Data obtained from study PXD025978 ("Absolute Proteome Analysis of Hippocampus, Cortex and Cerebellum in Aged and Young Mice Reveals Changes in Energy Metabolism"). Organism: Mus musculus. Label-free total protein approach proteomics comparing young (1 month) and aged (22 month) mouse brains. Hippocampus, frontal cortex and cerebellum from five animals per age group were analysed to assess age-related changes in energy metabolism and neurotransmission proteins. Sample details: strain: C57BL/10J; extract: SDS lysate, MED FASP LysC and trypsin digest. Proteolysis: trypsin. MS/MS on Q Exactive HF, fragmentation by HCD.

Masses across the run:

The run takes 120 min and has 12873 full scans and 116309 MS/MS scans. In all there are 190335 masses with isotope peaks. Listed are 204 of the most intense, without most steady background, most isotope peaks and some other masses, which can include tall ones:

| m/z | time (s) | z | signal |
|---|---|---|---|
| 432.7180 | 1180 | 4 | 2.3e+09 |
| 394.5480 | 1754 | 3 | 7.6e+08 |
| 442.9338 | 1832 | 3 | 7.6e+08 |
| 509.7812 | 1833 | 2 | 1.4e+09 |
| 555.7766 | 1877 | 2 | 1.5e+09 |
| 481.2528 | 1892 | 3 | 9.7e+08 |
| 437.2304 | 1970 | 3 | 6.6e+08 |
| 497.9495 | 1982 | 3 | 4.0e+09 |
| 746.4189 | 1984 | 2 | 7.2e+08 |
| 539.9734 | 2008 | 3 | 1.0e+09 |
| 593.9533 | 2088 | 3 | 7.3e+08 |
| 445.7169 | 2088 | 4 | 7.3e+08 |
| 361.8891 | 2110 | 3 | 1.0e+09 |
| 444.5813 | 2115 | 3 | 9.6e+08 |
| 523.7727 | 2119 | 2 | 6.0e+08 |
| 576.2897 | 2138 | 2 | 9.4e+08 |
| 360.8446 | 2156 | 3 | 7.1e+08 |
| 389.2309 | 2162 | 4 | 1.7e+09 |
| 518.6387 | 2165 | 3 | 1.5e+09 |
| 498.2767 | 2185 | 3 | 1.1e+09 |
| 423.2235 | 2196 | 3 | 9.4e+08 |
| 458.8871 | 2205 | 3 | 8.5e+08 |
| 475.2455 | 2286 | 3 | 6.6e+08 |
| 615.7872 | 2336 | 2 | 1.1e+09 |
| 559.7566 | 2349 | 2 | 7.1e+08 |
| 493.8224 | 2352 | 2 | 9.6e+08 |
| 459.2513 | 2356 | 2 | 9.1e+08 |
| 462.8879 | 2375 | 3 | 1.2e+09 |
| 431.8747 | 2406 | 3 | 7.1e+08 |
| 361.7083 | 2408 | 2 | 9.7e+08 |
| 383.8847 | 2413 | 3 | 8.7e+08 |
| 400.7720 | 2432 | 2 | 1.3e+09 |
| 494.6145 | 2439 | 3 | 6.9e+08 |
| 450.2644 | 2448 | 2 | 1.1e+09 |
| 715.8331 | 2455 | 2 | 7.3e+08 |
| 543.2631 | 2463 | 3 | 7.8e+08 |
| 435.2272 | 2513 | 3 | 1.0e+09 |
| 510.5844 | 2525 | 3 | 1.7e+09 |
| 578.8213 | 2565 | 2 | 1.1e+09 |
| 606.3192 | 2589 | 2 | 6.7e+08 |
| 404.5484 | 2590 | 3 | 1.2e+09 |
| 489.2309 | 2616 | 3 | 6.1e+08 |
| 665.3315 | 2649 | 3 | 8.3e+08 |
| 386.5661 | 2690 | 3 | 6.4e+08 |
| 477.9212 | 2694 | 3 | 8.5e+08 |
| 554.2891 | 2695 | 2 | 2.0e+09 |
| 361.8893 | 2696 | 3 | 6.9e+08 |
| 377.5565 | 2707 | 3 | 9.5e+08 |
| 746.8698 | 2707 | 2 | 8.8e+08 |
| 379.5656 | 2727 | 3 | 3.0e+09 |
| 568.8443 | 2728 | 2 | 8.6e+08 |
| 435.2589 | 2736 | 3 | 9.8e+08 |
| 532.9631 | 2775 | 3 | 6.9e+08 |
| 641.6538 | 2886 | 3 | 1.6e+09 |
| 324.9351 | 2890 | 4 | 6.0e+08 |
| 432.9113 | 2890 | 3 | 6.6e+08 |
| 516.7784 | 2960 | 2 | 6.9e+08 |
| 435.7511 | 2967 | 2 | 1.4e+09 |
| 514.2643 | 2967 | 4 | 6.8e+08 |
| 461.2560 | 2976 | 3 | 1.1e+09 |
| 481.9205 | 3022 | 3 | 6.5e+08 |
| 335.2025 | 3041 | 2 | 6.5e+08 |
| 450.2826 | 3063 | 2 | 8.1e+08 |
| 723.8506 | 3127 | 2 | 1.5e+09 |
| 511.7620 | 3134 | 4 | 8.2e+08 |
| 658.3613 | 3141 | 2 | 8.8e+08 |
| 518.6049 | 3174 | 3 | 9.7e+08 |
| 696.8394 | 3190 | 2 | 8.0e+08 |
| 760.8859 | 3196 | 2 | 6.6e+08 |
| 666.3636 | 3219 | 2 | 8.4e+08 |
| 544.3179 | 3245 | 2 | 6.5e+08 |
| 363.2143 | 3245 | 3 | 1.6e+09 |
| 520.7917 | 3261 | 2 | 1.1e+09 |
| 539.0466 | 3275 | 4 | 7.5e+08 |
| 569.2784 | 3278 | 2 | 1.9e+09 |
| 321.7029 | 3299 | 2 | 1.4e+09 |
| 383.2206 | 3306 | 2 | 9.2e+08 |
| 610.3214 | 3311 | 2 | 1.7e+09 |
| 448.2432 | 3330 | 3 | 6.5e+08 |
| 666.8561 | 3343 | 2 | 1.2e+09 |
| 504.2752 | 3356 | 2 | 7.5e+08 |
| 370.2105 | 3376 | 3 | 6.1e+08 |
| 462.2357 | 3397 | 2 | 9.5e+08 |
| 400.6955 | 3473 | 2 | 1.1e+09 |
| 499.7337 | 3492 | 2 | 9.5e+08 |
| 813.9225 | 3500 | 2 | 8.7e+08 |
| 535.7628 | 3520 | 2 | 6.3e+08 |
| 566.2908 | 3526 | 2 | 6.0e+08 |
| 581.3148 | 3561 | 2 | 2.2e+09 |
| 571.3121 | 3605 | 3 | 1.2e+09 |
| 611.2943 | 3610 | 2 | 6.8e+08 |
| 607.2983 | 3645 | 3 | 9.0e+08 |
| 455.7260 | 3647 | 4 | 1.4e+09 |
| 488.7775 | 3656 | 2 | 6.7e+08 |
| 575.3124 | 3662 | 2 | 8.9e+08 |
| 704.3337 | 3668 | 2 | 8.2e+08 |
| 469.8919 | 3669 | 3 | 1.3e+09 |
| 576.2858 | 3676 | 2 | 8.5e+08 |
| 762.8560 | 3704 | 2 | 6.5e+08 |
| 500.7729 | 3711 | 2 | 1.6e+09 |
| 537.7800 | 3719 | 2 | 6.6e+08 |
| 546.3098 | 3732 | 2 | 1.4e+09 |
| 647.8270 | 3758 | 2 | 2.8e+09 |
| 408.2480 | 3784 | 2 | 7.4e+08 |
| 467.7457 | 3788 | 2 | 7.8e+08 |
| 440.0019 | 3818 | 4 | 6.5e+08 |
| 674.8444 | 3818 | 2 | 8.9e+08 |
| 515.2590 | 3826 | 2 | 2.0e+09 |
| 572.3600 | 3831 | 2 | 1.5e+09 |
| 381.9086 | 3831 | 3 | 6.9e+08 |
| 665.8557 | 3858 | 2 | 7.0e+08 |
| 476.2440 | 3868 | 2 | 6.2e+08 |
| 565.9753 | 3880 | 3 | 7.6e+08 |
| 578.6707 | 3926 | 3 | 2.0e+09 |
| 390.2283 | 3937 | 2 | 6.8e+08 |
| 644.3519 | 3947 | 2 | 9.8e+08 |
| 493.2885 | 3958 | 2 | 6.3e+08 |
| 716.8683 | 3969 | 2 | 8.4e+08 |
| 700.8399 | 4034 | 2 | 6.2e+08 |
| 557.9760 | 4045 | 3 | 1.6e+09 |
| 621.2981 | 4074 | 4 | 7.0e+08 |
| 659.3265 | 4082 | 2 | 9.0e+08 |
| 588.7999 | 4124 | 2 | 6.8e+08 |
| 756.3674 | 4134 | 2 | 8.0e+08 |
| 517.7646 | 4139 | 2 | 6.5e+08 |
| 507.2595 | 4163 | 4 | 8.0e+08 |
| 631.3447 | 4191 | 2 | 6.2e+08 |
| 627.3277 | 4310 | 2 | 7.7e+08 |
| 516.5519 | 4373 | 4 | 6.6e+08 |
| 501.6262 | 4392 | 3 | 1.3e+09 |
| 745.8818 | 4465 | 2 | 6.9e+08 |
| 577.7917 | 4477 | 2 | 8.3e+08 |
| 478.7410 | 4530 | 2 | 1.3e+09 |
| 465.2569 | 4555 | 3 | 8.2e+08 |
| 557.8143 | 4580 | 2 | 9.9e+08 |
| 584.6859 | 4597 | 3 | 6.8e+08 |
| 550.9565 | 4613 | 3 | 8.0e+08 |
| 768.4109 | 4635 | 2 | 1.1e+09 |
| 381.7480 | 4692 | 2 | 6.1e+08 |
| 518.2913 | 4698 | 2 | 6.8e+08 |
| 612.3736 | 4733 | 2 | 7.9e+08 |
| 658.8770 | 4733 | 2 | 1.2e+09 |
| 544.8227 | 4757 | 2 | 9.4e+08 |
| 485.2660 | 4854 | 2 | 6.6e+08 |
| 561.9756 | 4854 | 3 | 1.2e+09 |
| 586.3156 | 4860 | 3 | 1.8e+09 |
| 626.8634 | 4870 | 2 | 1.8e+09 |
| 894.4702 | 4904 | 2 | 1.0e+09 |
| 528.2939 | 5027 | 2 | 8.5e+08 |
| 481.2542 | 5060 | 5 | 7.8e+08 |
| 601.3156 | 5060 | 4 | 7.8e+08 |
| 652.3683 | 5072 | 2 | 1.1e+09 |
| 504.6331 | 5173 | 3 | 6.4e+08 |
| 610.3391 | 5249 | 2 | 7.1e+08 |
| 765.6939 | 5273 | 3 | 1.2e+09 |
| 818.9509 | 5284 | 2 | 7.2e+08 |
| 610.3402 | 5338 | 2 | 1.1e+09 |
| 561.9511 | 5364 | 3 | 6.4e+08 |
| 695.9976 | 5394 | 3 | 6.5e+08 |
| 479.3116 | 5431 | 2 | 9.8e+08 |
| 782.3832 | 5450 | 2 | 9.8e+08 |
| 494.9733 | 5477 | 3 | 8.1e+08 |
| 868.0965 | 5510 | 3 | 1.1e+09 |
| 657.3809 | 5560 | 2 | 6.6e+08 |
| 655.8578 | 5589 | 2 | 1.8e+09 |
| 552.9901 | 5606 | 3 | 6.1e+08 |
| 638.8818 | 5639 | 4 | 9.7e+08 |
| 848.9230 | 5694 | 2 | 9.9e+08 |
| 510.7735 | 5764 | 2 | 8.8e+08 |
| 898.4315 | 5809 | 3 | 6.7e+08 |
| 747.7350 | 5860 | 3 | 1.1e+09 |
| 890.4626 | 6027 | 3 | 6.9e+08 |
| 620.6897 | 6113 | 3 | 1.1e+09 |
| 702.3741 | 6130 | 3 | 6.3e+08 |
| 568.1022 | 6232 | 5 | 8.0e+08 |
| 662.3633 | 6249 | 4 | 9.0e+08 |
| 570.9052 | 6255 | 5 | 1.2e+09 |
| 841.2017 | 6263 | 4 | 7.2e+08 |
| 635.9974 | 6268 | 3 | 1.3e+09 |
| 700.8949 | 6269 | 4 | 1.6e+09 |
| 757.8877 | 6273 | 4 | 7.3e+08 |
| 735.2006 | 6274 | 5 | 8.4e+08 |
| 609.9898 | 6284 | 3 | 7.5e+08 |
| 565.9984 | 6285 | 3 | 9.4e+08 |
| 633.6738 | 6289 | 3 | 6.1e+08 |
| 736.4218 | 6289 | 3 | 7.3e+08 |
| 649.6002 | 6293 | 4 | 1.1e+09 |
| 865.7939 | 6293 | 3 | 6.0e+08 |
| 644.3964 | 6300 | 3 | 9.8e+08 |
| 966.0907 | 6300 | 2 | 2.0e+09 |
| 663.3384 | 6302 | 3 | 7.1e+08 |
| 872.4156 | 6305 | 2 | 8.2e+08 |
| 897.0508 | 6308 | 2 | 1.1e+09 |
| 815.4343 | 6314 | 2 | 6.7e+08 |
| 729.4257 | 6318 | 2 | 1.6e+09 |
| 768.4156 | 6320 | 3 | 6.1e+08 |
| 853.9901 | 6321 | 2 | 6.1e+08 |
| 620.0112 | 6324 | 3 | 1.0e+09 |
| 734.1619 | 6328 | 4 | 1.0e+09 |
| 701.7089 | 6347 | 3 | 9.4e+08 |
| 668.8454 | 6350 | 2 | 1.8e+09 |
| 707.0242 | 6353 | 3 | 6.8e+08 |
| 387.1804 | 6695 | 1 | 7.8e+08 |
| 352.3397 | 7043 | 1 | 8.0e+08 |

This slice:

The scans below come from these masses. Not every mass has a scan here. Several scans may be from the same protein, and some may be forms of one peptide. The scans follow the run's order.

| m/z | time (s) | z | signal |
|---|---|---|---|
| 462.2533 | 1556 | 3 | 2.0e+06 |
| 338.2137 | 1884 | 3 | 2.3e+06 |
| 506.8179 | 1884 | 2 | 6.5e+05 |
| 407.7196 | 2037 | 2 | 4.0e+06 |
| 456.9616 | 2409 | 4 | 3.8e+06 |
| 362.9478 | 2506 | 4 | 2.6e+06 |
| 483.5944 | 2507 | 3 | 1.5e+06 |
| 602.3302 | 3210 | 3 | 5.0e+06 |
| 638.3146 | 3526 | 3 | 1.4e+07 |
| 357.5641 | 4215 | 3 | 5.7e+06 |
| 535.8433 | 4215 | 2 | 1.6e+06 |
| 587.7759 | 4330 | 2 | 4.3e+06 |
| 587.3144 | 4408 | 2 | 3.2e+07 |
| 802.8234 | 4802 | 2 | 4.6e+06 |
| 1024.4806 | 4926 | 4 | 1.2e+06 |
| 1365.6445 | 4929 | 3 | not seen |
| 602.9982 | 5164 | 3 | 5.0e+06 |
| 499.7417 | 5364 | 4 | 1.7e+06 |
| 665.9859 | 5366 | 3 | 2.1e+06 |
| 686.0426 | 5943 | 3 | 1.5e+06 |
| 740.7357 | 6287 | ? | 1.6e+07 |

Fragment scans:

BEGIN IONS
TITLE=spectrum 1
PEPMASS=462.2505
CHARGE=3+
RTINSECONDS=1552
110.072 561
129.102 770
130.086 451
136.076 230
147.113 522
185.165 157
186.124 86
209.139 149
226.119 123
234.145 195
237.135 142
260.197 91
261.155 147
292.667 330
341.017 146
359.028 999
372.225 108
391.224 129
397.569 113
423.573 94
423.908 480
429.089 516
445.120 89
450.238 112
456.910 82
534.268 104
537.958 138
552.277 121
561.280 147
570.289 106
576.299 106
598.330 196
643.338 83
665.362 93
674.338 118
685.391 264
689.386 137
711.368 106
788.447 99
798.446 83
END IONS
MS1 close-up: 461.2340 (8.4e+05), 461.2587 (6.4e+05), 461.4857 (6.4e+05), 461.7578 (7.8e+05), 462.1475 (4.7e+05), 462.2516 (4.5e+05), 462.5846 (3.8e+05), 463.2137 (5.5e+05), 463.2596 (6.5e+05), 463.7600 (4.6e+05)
Marked peaks: 110.072 = Imm-H, 129.102 = y1-18, 130.086 = y1-17, 147.113 = y1, 450.238 = y4, 561.280 = b10-18^2, 570.289 = b10^2, 598.330 = b5, 643.338 = y11^2, 798.446 = b7
Candidate: VVRDQISHCTVK
Confidence in the match: almost certain, 99%

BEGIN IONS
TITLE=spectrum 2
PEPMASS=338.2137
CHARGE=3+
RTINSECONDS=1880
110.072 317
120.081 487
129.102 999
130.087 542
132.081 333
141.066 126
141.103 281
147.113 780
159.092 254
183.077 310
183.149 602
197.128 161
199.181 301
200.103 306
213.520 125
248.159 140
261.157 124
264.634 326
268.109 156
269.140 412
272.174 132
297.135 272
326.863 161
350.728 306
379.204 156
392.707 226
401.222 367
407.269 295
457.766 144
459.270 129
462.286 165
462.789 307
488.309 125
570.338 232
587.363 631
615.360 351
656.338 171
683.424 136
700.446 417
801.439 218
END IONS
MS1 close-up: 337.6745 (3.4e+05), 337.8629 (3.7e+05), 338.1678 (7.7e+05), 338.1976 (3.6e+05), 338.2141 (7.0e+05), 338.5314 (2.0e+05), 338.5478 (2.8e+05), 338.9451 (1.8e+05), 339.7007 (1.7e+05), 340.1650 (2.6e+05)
Marked peaks: 129.102 = y1-18, 130.087 = y1-17, 147.113 = y1, 183.077 = b2-17, 200.103 = b2, 261.157 = y2, 350.728 = y6^2, 407.269 = y7^2, 462.789 = y8-17^2, 570.338 = y5-17, 587.363 = y5, 683.424 = y6-17, 700.446 = y6
Candidate: AQLLARVNK
Confidence in the match: almost certain, 99%

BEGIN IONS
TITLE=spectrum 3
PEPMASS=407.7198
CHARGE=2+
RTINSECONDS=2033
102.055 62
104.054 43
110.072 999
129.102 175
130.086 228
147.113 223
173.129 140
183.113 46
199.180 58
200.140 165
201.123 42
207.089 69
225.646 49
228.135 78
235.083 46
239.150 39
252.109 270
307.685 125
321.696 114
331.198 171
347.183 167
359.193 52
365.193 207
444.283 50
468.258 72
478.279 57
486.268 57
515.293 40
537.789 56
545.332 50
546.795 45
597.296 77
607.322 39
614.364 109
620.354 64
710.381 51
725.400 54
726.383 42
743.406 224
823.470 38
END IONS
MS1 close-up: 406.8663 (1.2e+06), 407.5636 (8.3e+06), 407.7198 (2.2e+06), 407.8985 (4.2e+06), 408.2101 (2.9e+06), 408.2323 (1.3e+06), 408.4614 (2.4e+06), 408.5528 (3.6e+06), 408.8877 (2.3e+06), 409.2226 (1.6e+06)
Marked peaks: 129.102 = y1-18, 130.086 = y1-17, 147.113 = y1, 321.696 = y6^2, 331.198 = y3, 444.283 = y4, 545.332 = y5
Candidate: DGPTLPSK
Confidence in the match: almost certain, 99%

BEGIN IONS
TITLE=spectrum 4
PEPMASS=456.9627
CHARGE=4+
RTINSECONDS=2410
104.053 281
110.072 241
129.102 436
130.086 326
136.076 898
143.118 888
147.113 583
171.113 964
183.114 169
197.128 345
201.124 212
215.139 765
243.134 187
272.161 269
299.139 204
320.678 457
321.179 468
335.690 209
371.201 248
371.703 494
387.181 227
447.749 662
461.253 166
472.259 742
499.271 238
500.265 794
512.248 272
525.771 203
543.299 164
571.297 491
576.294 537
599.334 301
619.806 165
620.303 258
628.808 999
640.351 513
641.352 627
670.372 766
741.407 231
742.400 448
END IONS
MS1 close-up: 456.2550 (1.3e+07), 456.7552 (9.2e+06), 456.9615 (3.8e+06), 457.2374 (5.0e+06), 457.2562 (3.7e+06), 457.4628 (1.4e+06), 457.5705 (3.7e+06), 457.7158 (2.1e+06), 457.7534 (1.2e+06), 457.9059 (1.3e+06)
Marked peaks: 104.053 = Imm-M, 129.102 = y1-18, 130.086 = y1-17, 136.076 = Imm-Y, 147.113 = y1, 299.139 = a2, 461.253 = y7^2, 525.771 = y8^2, 576.294 = y9^2
Candidate: YYDTMTEEGRFREK
Confidence in the match: highly likely, 90%

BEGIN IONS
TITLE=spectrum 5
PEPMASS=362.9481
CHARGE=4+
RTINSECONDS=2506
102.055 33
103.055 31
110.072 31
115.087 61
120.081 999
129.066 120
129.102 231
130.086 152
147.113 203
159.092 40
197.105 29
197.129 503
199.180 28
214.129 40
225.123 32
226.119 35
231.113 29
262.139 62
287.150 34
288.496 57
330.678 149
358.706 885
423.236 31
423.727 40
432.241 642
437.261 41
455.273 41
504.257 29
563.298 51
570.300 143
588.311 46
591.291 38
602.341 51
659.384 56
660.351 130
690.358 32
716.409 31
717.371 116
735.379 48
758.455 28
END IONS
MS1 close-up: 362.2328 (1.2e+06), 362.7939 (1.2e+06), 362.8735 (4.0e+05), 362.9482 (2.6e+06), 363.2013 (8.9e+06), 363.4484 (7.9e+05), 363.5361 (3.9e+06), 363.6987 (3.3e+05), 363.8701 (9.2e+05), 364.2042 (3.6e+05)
Marked peaks: 102.055 = Imm-E, 120.081 = Imm-F, 129.102 = y1-18, 130.086 = y1-17, 147.113 = y1, 287.150 = b2-17, 330.678 = y5^2, 504.257 = b4, 563.298 = y4, 591.291 = b5, 660.351 = y5, 690.358 = b6
Candidate: FRAESVVPERMK
Confidence in the match: almost certain, 99%

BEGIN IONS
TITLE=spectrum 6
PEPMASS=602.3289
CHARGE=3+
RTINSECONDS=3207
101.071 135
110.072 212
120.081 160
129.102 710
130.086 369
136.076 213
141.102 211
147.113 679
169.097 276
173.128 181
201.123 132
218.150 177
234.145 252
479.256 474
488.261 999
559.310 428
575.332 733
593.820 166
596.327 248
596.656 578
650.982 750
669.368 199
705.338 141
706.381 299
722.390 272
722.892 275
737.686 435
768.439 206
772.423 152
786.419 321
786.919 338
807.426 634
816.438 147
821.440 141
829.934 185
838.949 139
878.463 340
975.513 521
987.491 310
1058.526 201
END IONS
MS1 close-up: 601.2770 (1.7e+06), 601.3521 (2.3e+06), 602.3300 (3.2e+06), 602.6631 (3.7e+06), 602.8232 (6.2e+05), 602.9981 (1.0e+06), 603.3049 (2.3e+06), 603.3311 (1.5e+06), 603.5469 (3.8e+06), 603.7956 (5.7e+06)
Marked peaks: 101.071 = Imm-Q, 129.102 = y1-18, 130.086 = y1-17, 136.076 = Imm-Y, 147.113 = y1, 234.145 = y2, 479.256 = y12^3, 596.327 = p-18^3, 596.656 = p-17^3, 669.368 = b6, 722.390 = b12^2, 722.892 = b12^2 13C, 768.439 = b7, 786.419 = b13^2, 786.919 = b13^2 13C, 829.934 = b14^2
Candidate: NRVLEGVIDRYQQSK
Confidence in the match: highly likely, 90%
Further peaks fit a co-eluting peptide: ETPATFPDTVK (2+), giving 559.310 = y5, 706.381 = y6, 807.426 = y7, 878.463 = y8, 975.513 = y9

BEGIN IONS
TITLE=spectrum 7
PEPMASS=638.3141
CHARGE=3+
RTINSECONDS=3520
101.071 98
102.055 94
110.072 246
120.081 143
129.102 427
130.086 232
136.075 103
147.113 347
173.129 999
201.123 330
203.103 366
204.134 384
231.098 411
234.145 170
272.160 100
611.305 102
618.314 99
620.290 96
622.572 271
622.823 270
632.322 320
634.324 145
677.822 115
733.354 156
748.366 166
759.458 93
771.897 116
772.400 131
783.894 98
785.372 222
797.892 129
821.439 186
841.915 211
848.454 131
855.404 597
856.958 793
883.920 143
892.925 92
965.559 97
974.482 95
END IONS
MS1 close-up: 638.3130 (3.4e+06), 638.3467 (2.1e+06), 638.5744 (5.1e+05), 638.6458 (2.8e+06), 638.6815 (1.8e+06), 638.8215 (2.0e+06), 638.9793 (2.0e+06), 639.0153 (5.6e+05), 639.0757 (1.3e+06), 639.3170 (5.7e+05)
Marked peaks: 101.071 = Imm-Q, 102.055 = Imm-E, 120.081 = Imm-F, 129.102 = y1-18, 130.086 = y1-17, 147.113 = y1, 203.103 = a2, 231.098 = b2, 234.145 = y2, 677.822 = y11^2, 759.458 = y6, 785.372 = y13^2, 841.915 = y14^2
Candidate: TELSQSDMFDQRLQSK
Confidence in the match: highly likely, 90%

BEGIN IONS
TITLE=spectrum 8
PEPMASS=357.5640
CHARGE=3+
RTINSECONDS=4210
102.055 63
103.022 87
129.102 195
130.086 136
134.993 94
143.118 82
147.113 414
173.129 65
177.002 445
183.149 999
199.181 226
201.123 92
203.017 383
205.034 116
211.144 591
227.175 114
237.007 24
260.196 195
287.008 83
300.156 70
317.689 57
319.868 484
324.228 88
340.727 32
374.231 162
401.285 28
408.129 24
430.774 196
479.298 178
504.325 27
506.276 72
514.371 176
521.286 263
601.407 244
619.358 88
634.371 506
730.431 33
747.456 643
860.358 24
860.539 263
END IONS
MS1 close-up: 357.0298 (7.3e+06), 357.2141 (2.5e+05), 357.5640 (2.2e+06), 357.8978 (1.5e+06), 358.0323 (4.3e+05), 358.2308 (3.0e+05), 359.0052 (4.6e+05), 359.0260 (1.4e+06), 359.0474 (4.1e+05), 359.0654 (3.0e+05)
Marked peaks: 129.102 = y1-18, 130.086 = y1-17, 147.113 = y1, 173.129 = int LS-28, 183.149 = a2, 199.181 = int LL-28, 201.123 = int LS, 211.144 = b2, 227.175 = int LL, 317.689 = y5^2, 319.868 = y8^3, 324.228 = b3, 374.231 = y6^2, 430.774 = y7^2, 479.298 = y8^2, 521.286 = y4, 634.371 = y5, 730.431 = y6-17, 747.456 = y6, 860.539 = y7
Candidate: LPLLLSRMK
Confidence in the match: almost certain, 99%

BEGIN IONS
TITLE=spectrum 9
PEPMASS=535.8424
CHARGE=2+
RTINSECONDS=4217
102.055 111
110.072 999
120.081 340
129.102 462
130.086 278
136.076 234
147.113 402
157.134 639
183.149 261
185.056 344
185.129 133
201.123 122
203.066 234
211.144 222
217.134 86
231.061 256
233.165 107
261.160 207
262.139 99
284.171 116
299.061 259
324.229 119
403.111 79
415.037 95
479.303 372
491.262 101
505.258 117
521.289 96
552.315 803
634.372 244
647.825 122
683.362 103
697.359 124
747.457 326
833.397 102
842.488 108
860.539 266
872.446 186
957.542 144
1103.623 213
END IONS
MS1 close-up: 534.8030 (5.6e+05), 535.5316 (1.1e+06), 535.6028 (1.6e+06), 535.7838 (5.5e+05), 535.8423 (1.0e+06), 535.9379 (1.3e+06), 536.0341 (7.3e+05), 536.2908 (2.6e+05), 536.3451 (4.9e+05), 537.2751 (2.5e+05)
The same neutral mass as scan 8, in a different charge state and at about the same time. Recurring here: that scan's b2, b3, y1, y4, y5, y6, y7 and y8^2.
Marked peaks: 129.102 = y1-18, 130.086 = y1-17, 147.113 = y1, 183.149 = a2, 211.144 = b2, 324.229 = b3, 479.303 = y8^2, 521.289 = y4, 634.372 = y5, 747.457 = y6, 860.539 = y7
Candidate: LPLLLSRMK
Confidence in the match: almost certain, 99%

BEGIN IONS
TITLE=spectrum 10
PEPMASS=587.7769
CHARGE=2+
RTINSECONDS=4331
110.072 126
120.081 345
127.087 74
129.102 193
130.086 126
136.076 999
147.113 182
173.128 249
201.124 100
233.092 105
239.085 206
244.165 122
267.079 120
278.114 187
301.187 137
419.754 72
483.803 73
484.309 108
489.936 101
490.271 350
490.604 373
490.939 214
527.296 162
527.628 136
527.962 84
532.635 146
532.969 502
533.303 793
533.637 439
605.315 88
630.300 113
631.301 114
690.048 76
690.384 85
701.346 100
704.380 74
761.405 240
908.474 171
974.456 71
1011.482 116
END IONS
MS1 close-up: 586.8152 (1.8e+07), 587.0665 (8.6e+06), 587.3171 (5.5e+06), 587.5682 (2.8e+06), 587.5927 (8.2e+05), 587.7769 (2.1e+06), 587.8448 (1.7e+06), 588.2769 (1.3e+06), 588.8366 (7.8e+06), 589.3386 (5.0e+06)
Marked peaks: 120.081 = Imm-F, 129.102 = y1-18, 130.086 = y1-17, 136.076 = Imm-Y, 147.113 = y1, 239.085 = a2, 267.079 = b2, 605.315 = y5, 704.380 = y6, 761.405 = y7, 908.474 = y8, 1011.482 = y9
Candidate: YCFGVEDTLK
Confidence in the match: almost certain, 99%

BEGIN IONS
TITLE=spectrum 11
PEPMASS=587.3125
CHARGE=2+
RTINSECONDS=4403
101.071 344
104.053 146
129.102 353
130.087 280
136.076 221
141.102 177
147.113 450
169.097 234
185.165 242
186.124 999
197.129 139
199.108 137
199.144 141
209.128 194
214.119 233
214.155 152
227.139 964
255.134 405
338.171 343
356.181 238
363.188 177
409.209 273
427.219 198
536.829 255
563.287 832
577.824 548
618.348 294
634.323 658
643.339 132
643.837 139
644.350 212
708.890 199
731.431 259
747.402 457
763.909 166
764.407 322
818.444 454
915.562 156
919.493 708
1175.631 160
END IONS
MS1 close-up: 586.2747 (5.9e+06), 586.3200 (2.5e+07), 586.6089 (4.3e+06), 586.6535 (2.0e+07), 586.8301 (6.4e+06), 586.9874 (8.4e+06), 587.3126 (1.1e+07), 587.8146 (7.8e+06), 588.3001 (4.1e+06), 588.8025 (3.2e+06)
Marked peaks: none made
Candidate: no confident match

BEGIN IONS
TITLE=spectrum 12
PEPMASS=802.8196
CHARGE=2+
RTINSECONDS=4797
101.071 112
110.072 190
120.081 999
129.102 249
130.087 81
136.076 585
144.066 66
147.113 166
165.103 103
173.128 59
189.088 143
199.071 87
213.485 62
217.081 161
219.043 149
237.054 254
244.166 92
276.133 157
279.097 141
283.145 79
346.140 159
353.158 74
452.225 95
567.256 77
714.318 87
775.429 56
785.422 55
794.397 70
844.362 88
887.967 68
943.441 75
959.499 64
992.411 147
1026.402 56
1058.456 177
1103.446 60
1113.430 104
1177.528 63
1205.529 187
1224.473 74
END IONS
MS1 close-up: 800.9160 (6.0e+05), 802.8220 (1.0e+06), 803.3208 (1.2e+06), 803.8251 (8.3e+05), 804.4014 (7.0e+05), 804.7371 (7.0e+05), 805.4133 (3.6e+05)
Marked peaks: 101.071 = Imm-Q, 110.072 = Imm-H, 120.081 = Imm-F, 136.076 = Imm-Y, 189.088 = a2, 199.071 = b2-18, 217.081 = b2, 219.043 = y2-18, 237.054 = y2, 276.133 = int FQ, 279.097 = int YD, 346.140 = b3-18, 353.158 = int SGAH, 844.362 = b8, 943.441 = b9, 1026.402 = y9, 1058.456 = b10, 1113.430 = y10, 1177.528 = a11, 1205.529 = b11, 1224.473 = y11-17
Candidate: DTFQSGAHVDFYDC
Confidence in the match: almost certain, 99%

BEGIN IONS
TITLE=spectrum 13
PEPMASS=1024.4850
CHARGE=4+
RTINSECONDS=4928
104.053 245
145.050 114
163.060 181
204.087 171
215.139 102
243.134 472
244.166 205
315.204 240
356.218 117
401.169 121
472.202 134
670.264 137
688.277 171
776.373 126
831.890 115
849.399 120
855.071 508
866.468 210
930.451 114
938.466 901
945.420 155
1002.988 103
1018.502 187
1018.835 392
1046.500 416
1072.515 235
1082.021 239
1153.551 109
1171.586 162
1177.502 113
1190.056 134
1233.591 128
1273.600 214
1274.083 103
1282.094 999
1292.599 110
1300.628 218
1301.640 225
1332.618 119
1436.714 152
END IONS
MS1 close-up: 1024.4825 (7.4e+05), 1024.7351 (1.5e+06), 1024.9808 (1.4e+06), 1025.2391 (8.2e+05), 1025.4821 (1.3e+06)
Marked peaks: 104.053 = Imm-M, 215.139 = a2, 243.134 = b2, 244.166 = y2, 315.204 = y3, 356.218 = b3, 401.169 = int PSSE, 472.202 = int PSSEA, 776.373 = y15^2, 831.890 = y16-17^2, 855.071 = y25^3, 938.466 = y18^2, 1002.988 = y19^2, 1046.500 = y20^2, 1072.515 = b10, 1082.021 = y21^2, 1171.586 = b11, 1190.056 = y23^2, 1273.600 = y25-17^2, 1282.094 = y25^2, 1300.628 = b12, 1301.640 = b12 13C, 1332.618 = y26^2, 1436.714 = y14
Candidate: IELPNSTSTEVEMTPSSEASEPVQN[Deamidated]GNLSHNIEAADAPK
Confidence in the match: about even, 60%
Competing matches: IELPNSTSTEVEMTPSSEASEPVQNGNLSHN[Deamidated]IEAADAPK [less likely, 15%]; something else [less likely, 25%]

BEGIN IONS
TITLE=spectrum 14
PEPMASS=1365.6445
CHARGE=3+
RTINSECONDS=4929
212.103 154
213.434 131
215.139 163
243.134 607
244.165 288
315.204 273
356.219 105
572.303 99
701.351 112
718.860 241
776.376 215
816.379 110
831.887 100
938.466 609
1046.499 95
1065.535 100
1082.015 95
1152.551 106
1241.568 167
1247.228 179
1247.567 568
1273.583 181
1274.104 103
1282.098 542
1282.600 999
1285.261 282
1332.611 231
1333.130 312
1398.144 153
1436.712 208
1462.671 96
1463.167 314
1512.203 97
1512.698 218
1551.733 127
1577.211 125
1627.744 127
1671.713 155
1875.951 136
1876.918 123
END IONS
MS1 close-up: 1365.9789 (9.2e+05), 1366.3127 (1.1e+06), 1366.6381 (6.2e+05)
Marked peaks: 212.103 = int PN, 215.139 = a2, 243.134 = b2, 244.165 = y2, 315.204 = y3, 356.219 = b3, 572.303 = y6, 701.351 = y7, 718.860 = y14^2, 776.376 = y15^2, 831.887 = y16-17^2, 938.466 = y18^2, 1046.499 = y20^2, 1065.535 = y10, 1082.015 = y21^2, 1152.551 = y11, 1247.228 = y36^3, 1247.567 = y36^3 13C, 1273.583 = y25-17^2, 1282.098 = y25^2, 1282.600 = b12-18, 1332.611 = y26^2, 1398.144 = y27^2, 1436.712 = y14, 1462.671 = y28^2, 1463.167 = y28^2 13C, 1512.203 = y29^2, 1512.698 = y29^2 13C, 1551.733 = y15, 1875.951 = y18
Candidate: IELPNSTSTEVEMTPSSEASEPVQN[Deamidated]GNLSHNIEAADAPK
Confidence in the match: highly likely, 90%

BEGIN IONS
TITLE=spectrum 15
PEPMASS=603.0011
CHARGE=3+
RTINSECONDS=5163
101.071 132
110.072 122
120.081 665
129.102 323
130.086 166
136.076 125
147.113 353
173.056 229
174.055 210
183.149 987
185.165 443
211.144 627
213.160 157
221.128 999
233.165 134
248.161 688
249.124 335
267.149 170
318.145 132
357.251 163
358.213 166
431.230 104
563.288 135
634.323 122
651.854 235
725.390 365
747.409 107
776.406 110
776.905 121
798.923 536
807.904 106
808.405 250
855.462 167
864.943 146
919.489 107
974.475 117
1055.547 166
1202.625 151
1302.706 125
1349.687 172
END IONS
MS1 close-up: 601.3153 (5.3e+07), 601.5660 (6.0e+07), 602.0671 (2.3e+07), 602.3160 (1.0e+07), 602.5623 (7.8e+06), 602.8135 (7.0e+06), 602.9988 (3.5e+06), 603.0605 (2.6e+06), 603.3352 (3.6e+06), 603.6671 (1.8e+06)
Marked peaks: 101.071 = Imm-Q, 120.081 = Imm-F, 129.102 = y1-18, 130.086 = y1-17, 147.113 = y1, 183.149 = a2, 185.165 = int VL-28, 211.144 = b2, 213.160 = int VL, 248.161 = y2, 358.213 = b3, 651.854 = y12^2, 725.390 = y13^2, 798.923 = y14^2, 855.462 = y15^2, 1302.706 = y12
Candidate: PLFFGEGTVLRQVDTK
Confidence in the match: highly likely, 90%

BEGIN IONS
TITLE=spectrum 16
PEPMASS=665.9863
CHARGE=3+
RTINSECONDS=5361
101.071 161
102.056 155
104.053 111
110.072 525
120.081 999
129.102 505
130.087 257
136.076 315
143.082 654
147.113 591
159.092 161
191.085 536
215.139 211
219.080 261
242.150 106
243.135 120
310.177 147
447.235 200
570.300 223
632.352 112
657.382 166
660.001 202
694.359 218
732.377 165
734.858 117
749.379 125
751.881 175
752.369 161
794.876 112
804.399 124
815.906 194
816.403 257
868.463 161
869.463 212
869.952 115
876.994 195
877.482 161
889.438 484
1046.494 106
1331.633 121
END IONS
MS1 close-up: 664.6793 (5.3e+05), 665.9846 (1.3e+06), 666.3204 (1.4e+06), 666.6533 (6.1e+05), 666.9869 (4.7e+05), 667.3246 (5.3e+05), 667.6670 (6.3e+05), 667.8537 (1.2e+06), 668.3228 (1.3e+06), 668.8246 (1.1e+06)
Marked peaks: 101.071 = Imm-Q, 104.053 = Imm-M, 110.072 = Imm-H, 120.081 = Imm-F, 129.102 = y1-18, 130.087 = y1-17, 136.076 = Imm-Y, 147.113 = y1, 159.092 = Imm-W, 191.085 = a2, 219.080 = b2, 310.177 = y2, 447.235 = y3, 694.359 = y11^2, 732.377 = y5, 751.881 = y12^2, 815.906 = y13^2, 816.403 = y13^2 13C, 889.438 = y14^2
Candidate: SMFQDVRDAVDWVHYK
Confidence in the match: almost certain, 99%

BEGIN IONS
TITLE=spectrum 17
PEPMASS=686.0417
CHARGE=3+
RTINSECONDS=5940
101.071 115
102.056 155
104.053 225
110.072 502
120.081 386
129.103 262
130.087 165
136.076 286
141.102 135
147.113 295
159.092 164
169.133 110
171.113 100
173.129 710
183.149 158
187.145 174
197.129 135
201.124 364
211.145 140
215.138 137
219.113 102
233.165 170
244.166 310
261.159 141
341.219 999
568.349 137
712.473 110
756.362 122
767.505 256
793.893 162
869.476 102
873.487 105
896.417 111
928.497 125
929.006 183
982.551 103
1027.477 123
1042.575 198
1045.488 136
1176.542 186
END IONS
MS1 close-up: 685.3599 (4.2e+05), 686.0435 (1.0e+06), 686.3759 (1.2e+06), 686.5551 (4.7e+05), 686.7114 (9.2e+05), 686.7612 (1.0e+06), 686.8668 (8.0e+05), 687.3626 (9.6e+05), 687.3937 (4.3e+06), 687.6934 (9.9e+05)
Marked peaks: 102.056 = Imm-E, 104.053 = Imm-M, 129.103 = y1-18, 130.087 = y1-17, 147.113 = y1, 171.113 = y3^2, 173.129 = a2, 183.149 = int IP-28, 201.124 = b2, 211.145 = int IP, 244.166 = y2, 341.219 = y3, 767.505 = y7, 928.497 = y18^2, 929.006 = y18^2 13C, 1027.477 = b11-18, 1045.488 = b11, 1176.542 = b12
Candidate: SLEAARGN[Deamidated]GTSMISLIIPPK
Confidence in the match: more likely than not, 75%
Competing matches: something else [less likely, 25%]

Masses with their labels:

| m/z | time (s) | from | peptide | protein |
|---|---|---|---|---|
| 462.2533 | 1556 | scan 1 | VVRDQISHCTVK | Trim9 |
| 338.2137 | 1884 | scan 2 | AQLLARVNK | Trim9 |
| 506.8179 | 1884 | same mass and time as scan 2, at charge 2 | AQLLARVNK | Trim9 |
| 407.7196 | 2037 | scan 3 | DGPTLPSK | Slc24a2 |
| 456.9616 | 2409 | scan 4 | YYDTMTEEGRFREK | Slc24a2 |
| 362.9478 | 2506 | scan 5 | FRAESVVPERMK | Mvd |
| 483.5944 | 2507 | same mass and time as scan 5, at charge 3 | FRAESVVPERMK | Mvd |
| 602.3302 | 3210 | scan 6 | NRVLEGVIDRYQQSK | Trim9 |
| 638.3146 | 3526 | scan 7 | TELSQSDMFDQRLQSK | Etf1 |
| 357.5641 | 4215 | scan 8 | LPLLLSRMK | Nt5c2 |
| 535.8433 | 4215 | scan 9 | LPLLLSRMK | Nt5c2 |
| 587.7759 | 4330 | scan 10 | YCFGVEDTLK | Etf1 |
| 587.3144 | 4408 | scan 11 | unknown | - |
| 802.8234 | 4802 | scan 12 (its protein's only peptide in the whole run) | DTFQSGAHVDFYDC | Spr (rests on one peptide) |
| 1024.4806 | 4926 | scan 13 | IELPNSTSTEVEMTPSSEASEPVQN[Deamidated]GNLSHNIEAADAPK (uncertain) | Slc24a2, if the peptide is right |
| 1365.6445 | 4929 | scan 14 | IELPNSTSTEVEMTPSSEASEPVQN[Deamidated]GNLSHNIEAADAPK | Slc24a2 |
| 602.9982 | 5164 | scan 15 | PLFFGEGTVLRQVDTK | Nt5c2 |
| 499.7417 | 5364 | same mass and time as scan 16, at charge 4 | SMFQDVRDAVDWVHYK | Nt5c2 |
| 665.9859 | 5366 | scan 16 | SMFQDVRDAVDWVHYK | Nt5c2 |
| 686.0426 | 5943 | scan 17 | SLEAARGN[Deamidated]GTSMISLIIPPK (uncertain) | Etf1, if the peptide is right |
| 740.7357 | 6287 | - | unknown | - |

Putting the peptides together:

- Scans 1, 2 and 6: 3 peptides of E3 ubiquitin-protein ligase TRIM9 (Trim9, Q8C7M3). These scans cover residues 148-162, 332-340 and 348-359 of its 817 residues.
- Scans 3, 4 and 14: 3 peptides of Sodium/potassium/calcium exchanger 2 (Slc24a2, Q8BUN9). These scans cover residues 319-326, 370-383 and 413-451 of its 666 residues. Scan 13 may belong here too.
- Scans 7 and 10: 2 peptides of Eukaryotic peptide chain release factor subunit 1 (Etf1, Q8BWY3). These scans cover residues 234-249 and 301-310 of its 437 residues. Scan 17 may belong here too.
- Scans 8, 9, 15 and 16: 3 peptides of Cytosolic purine 5'-nucleotidase (Nt5c2, Q3V1L4). These scans cover residues 196-211, 232-240 and 293-308 of its 560 residues.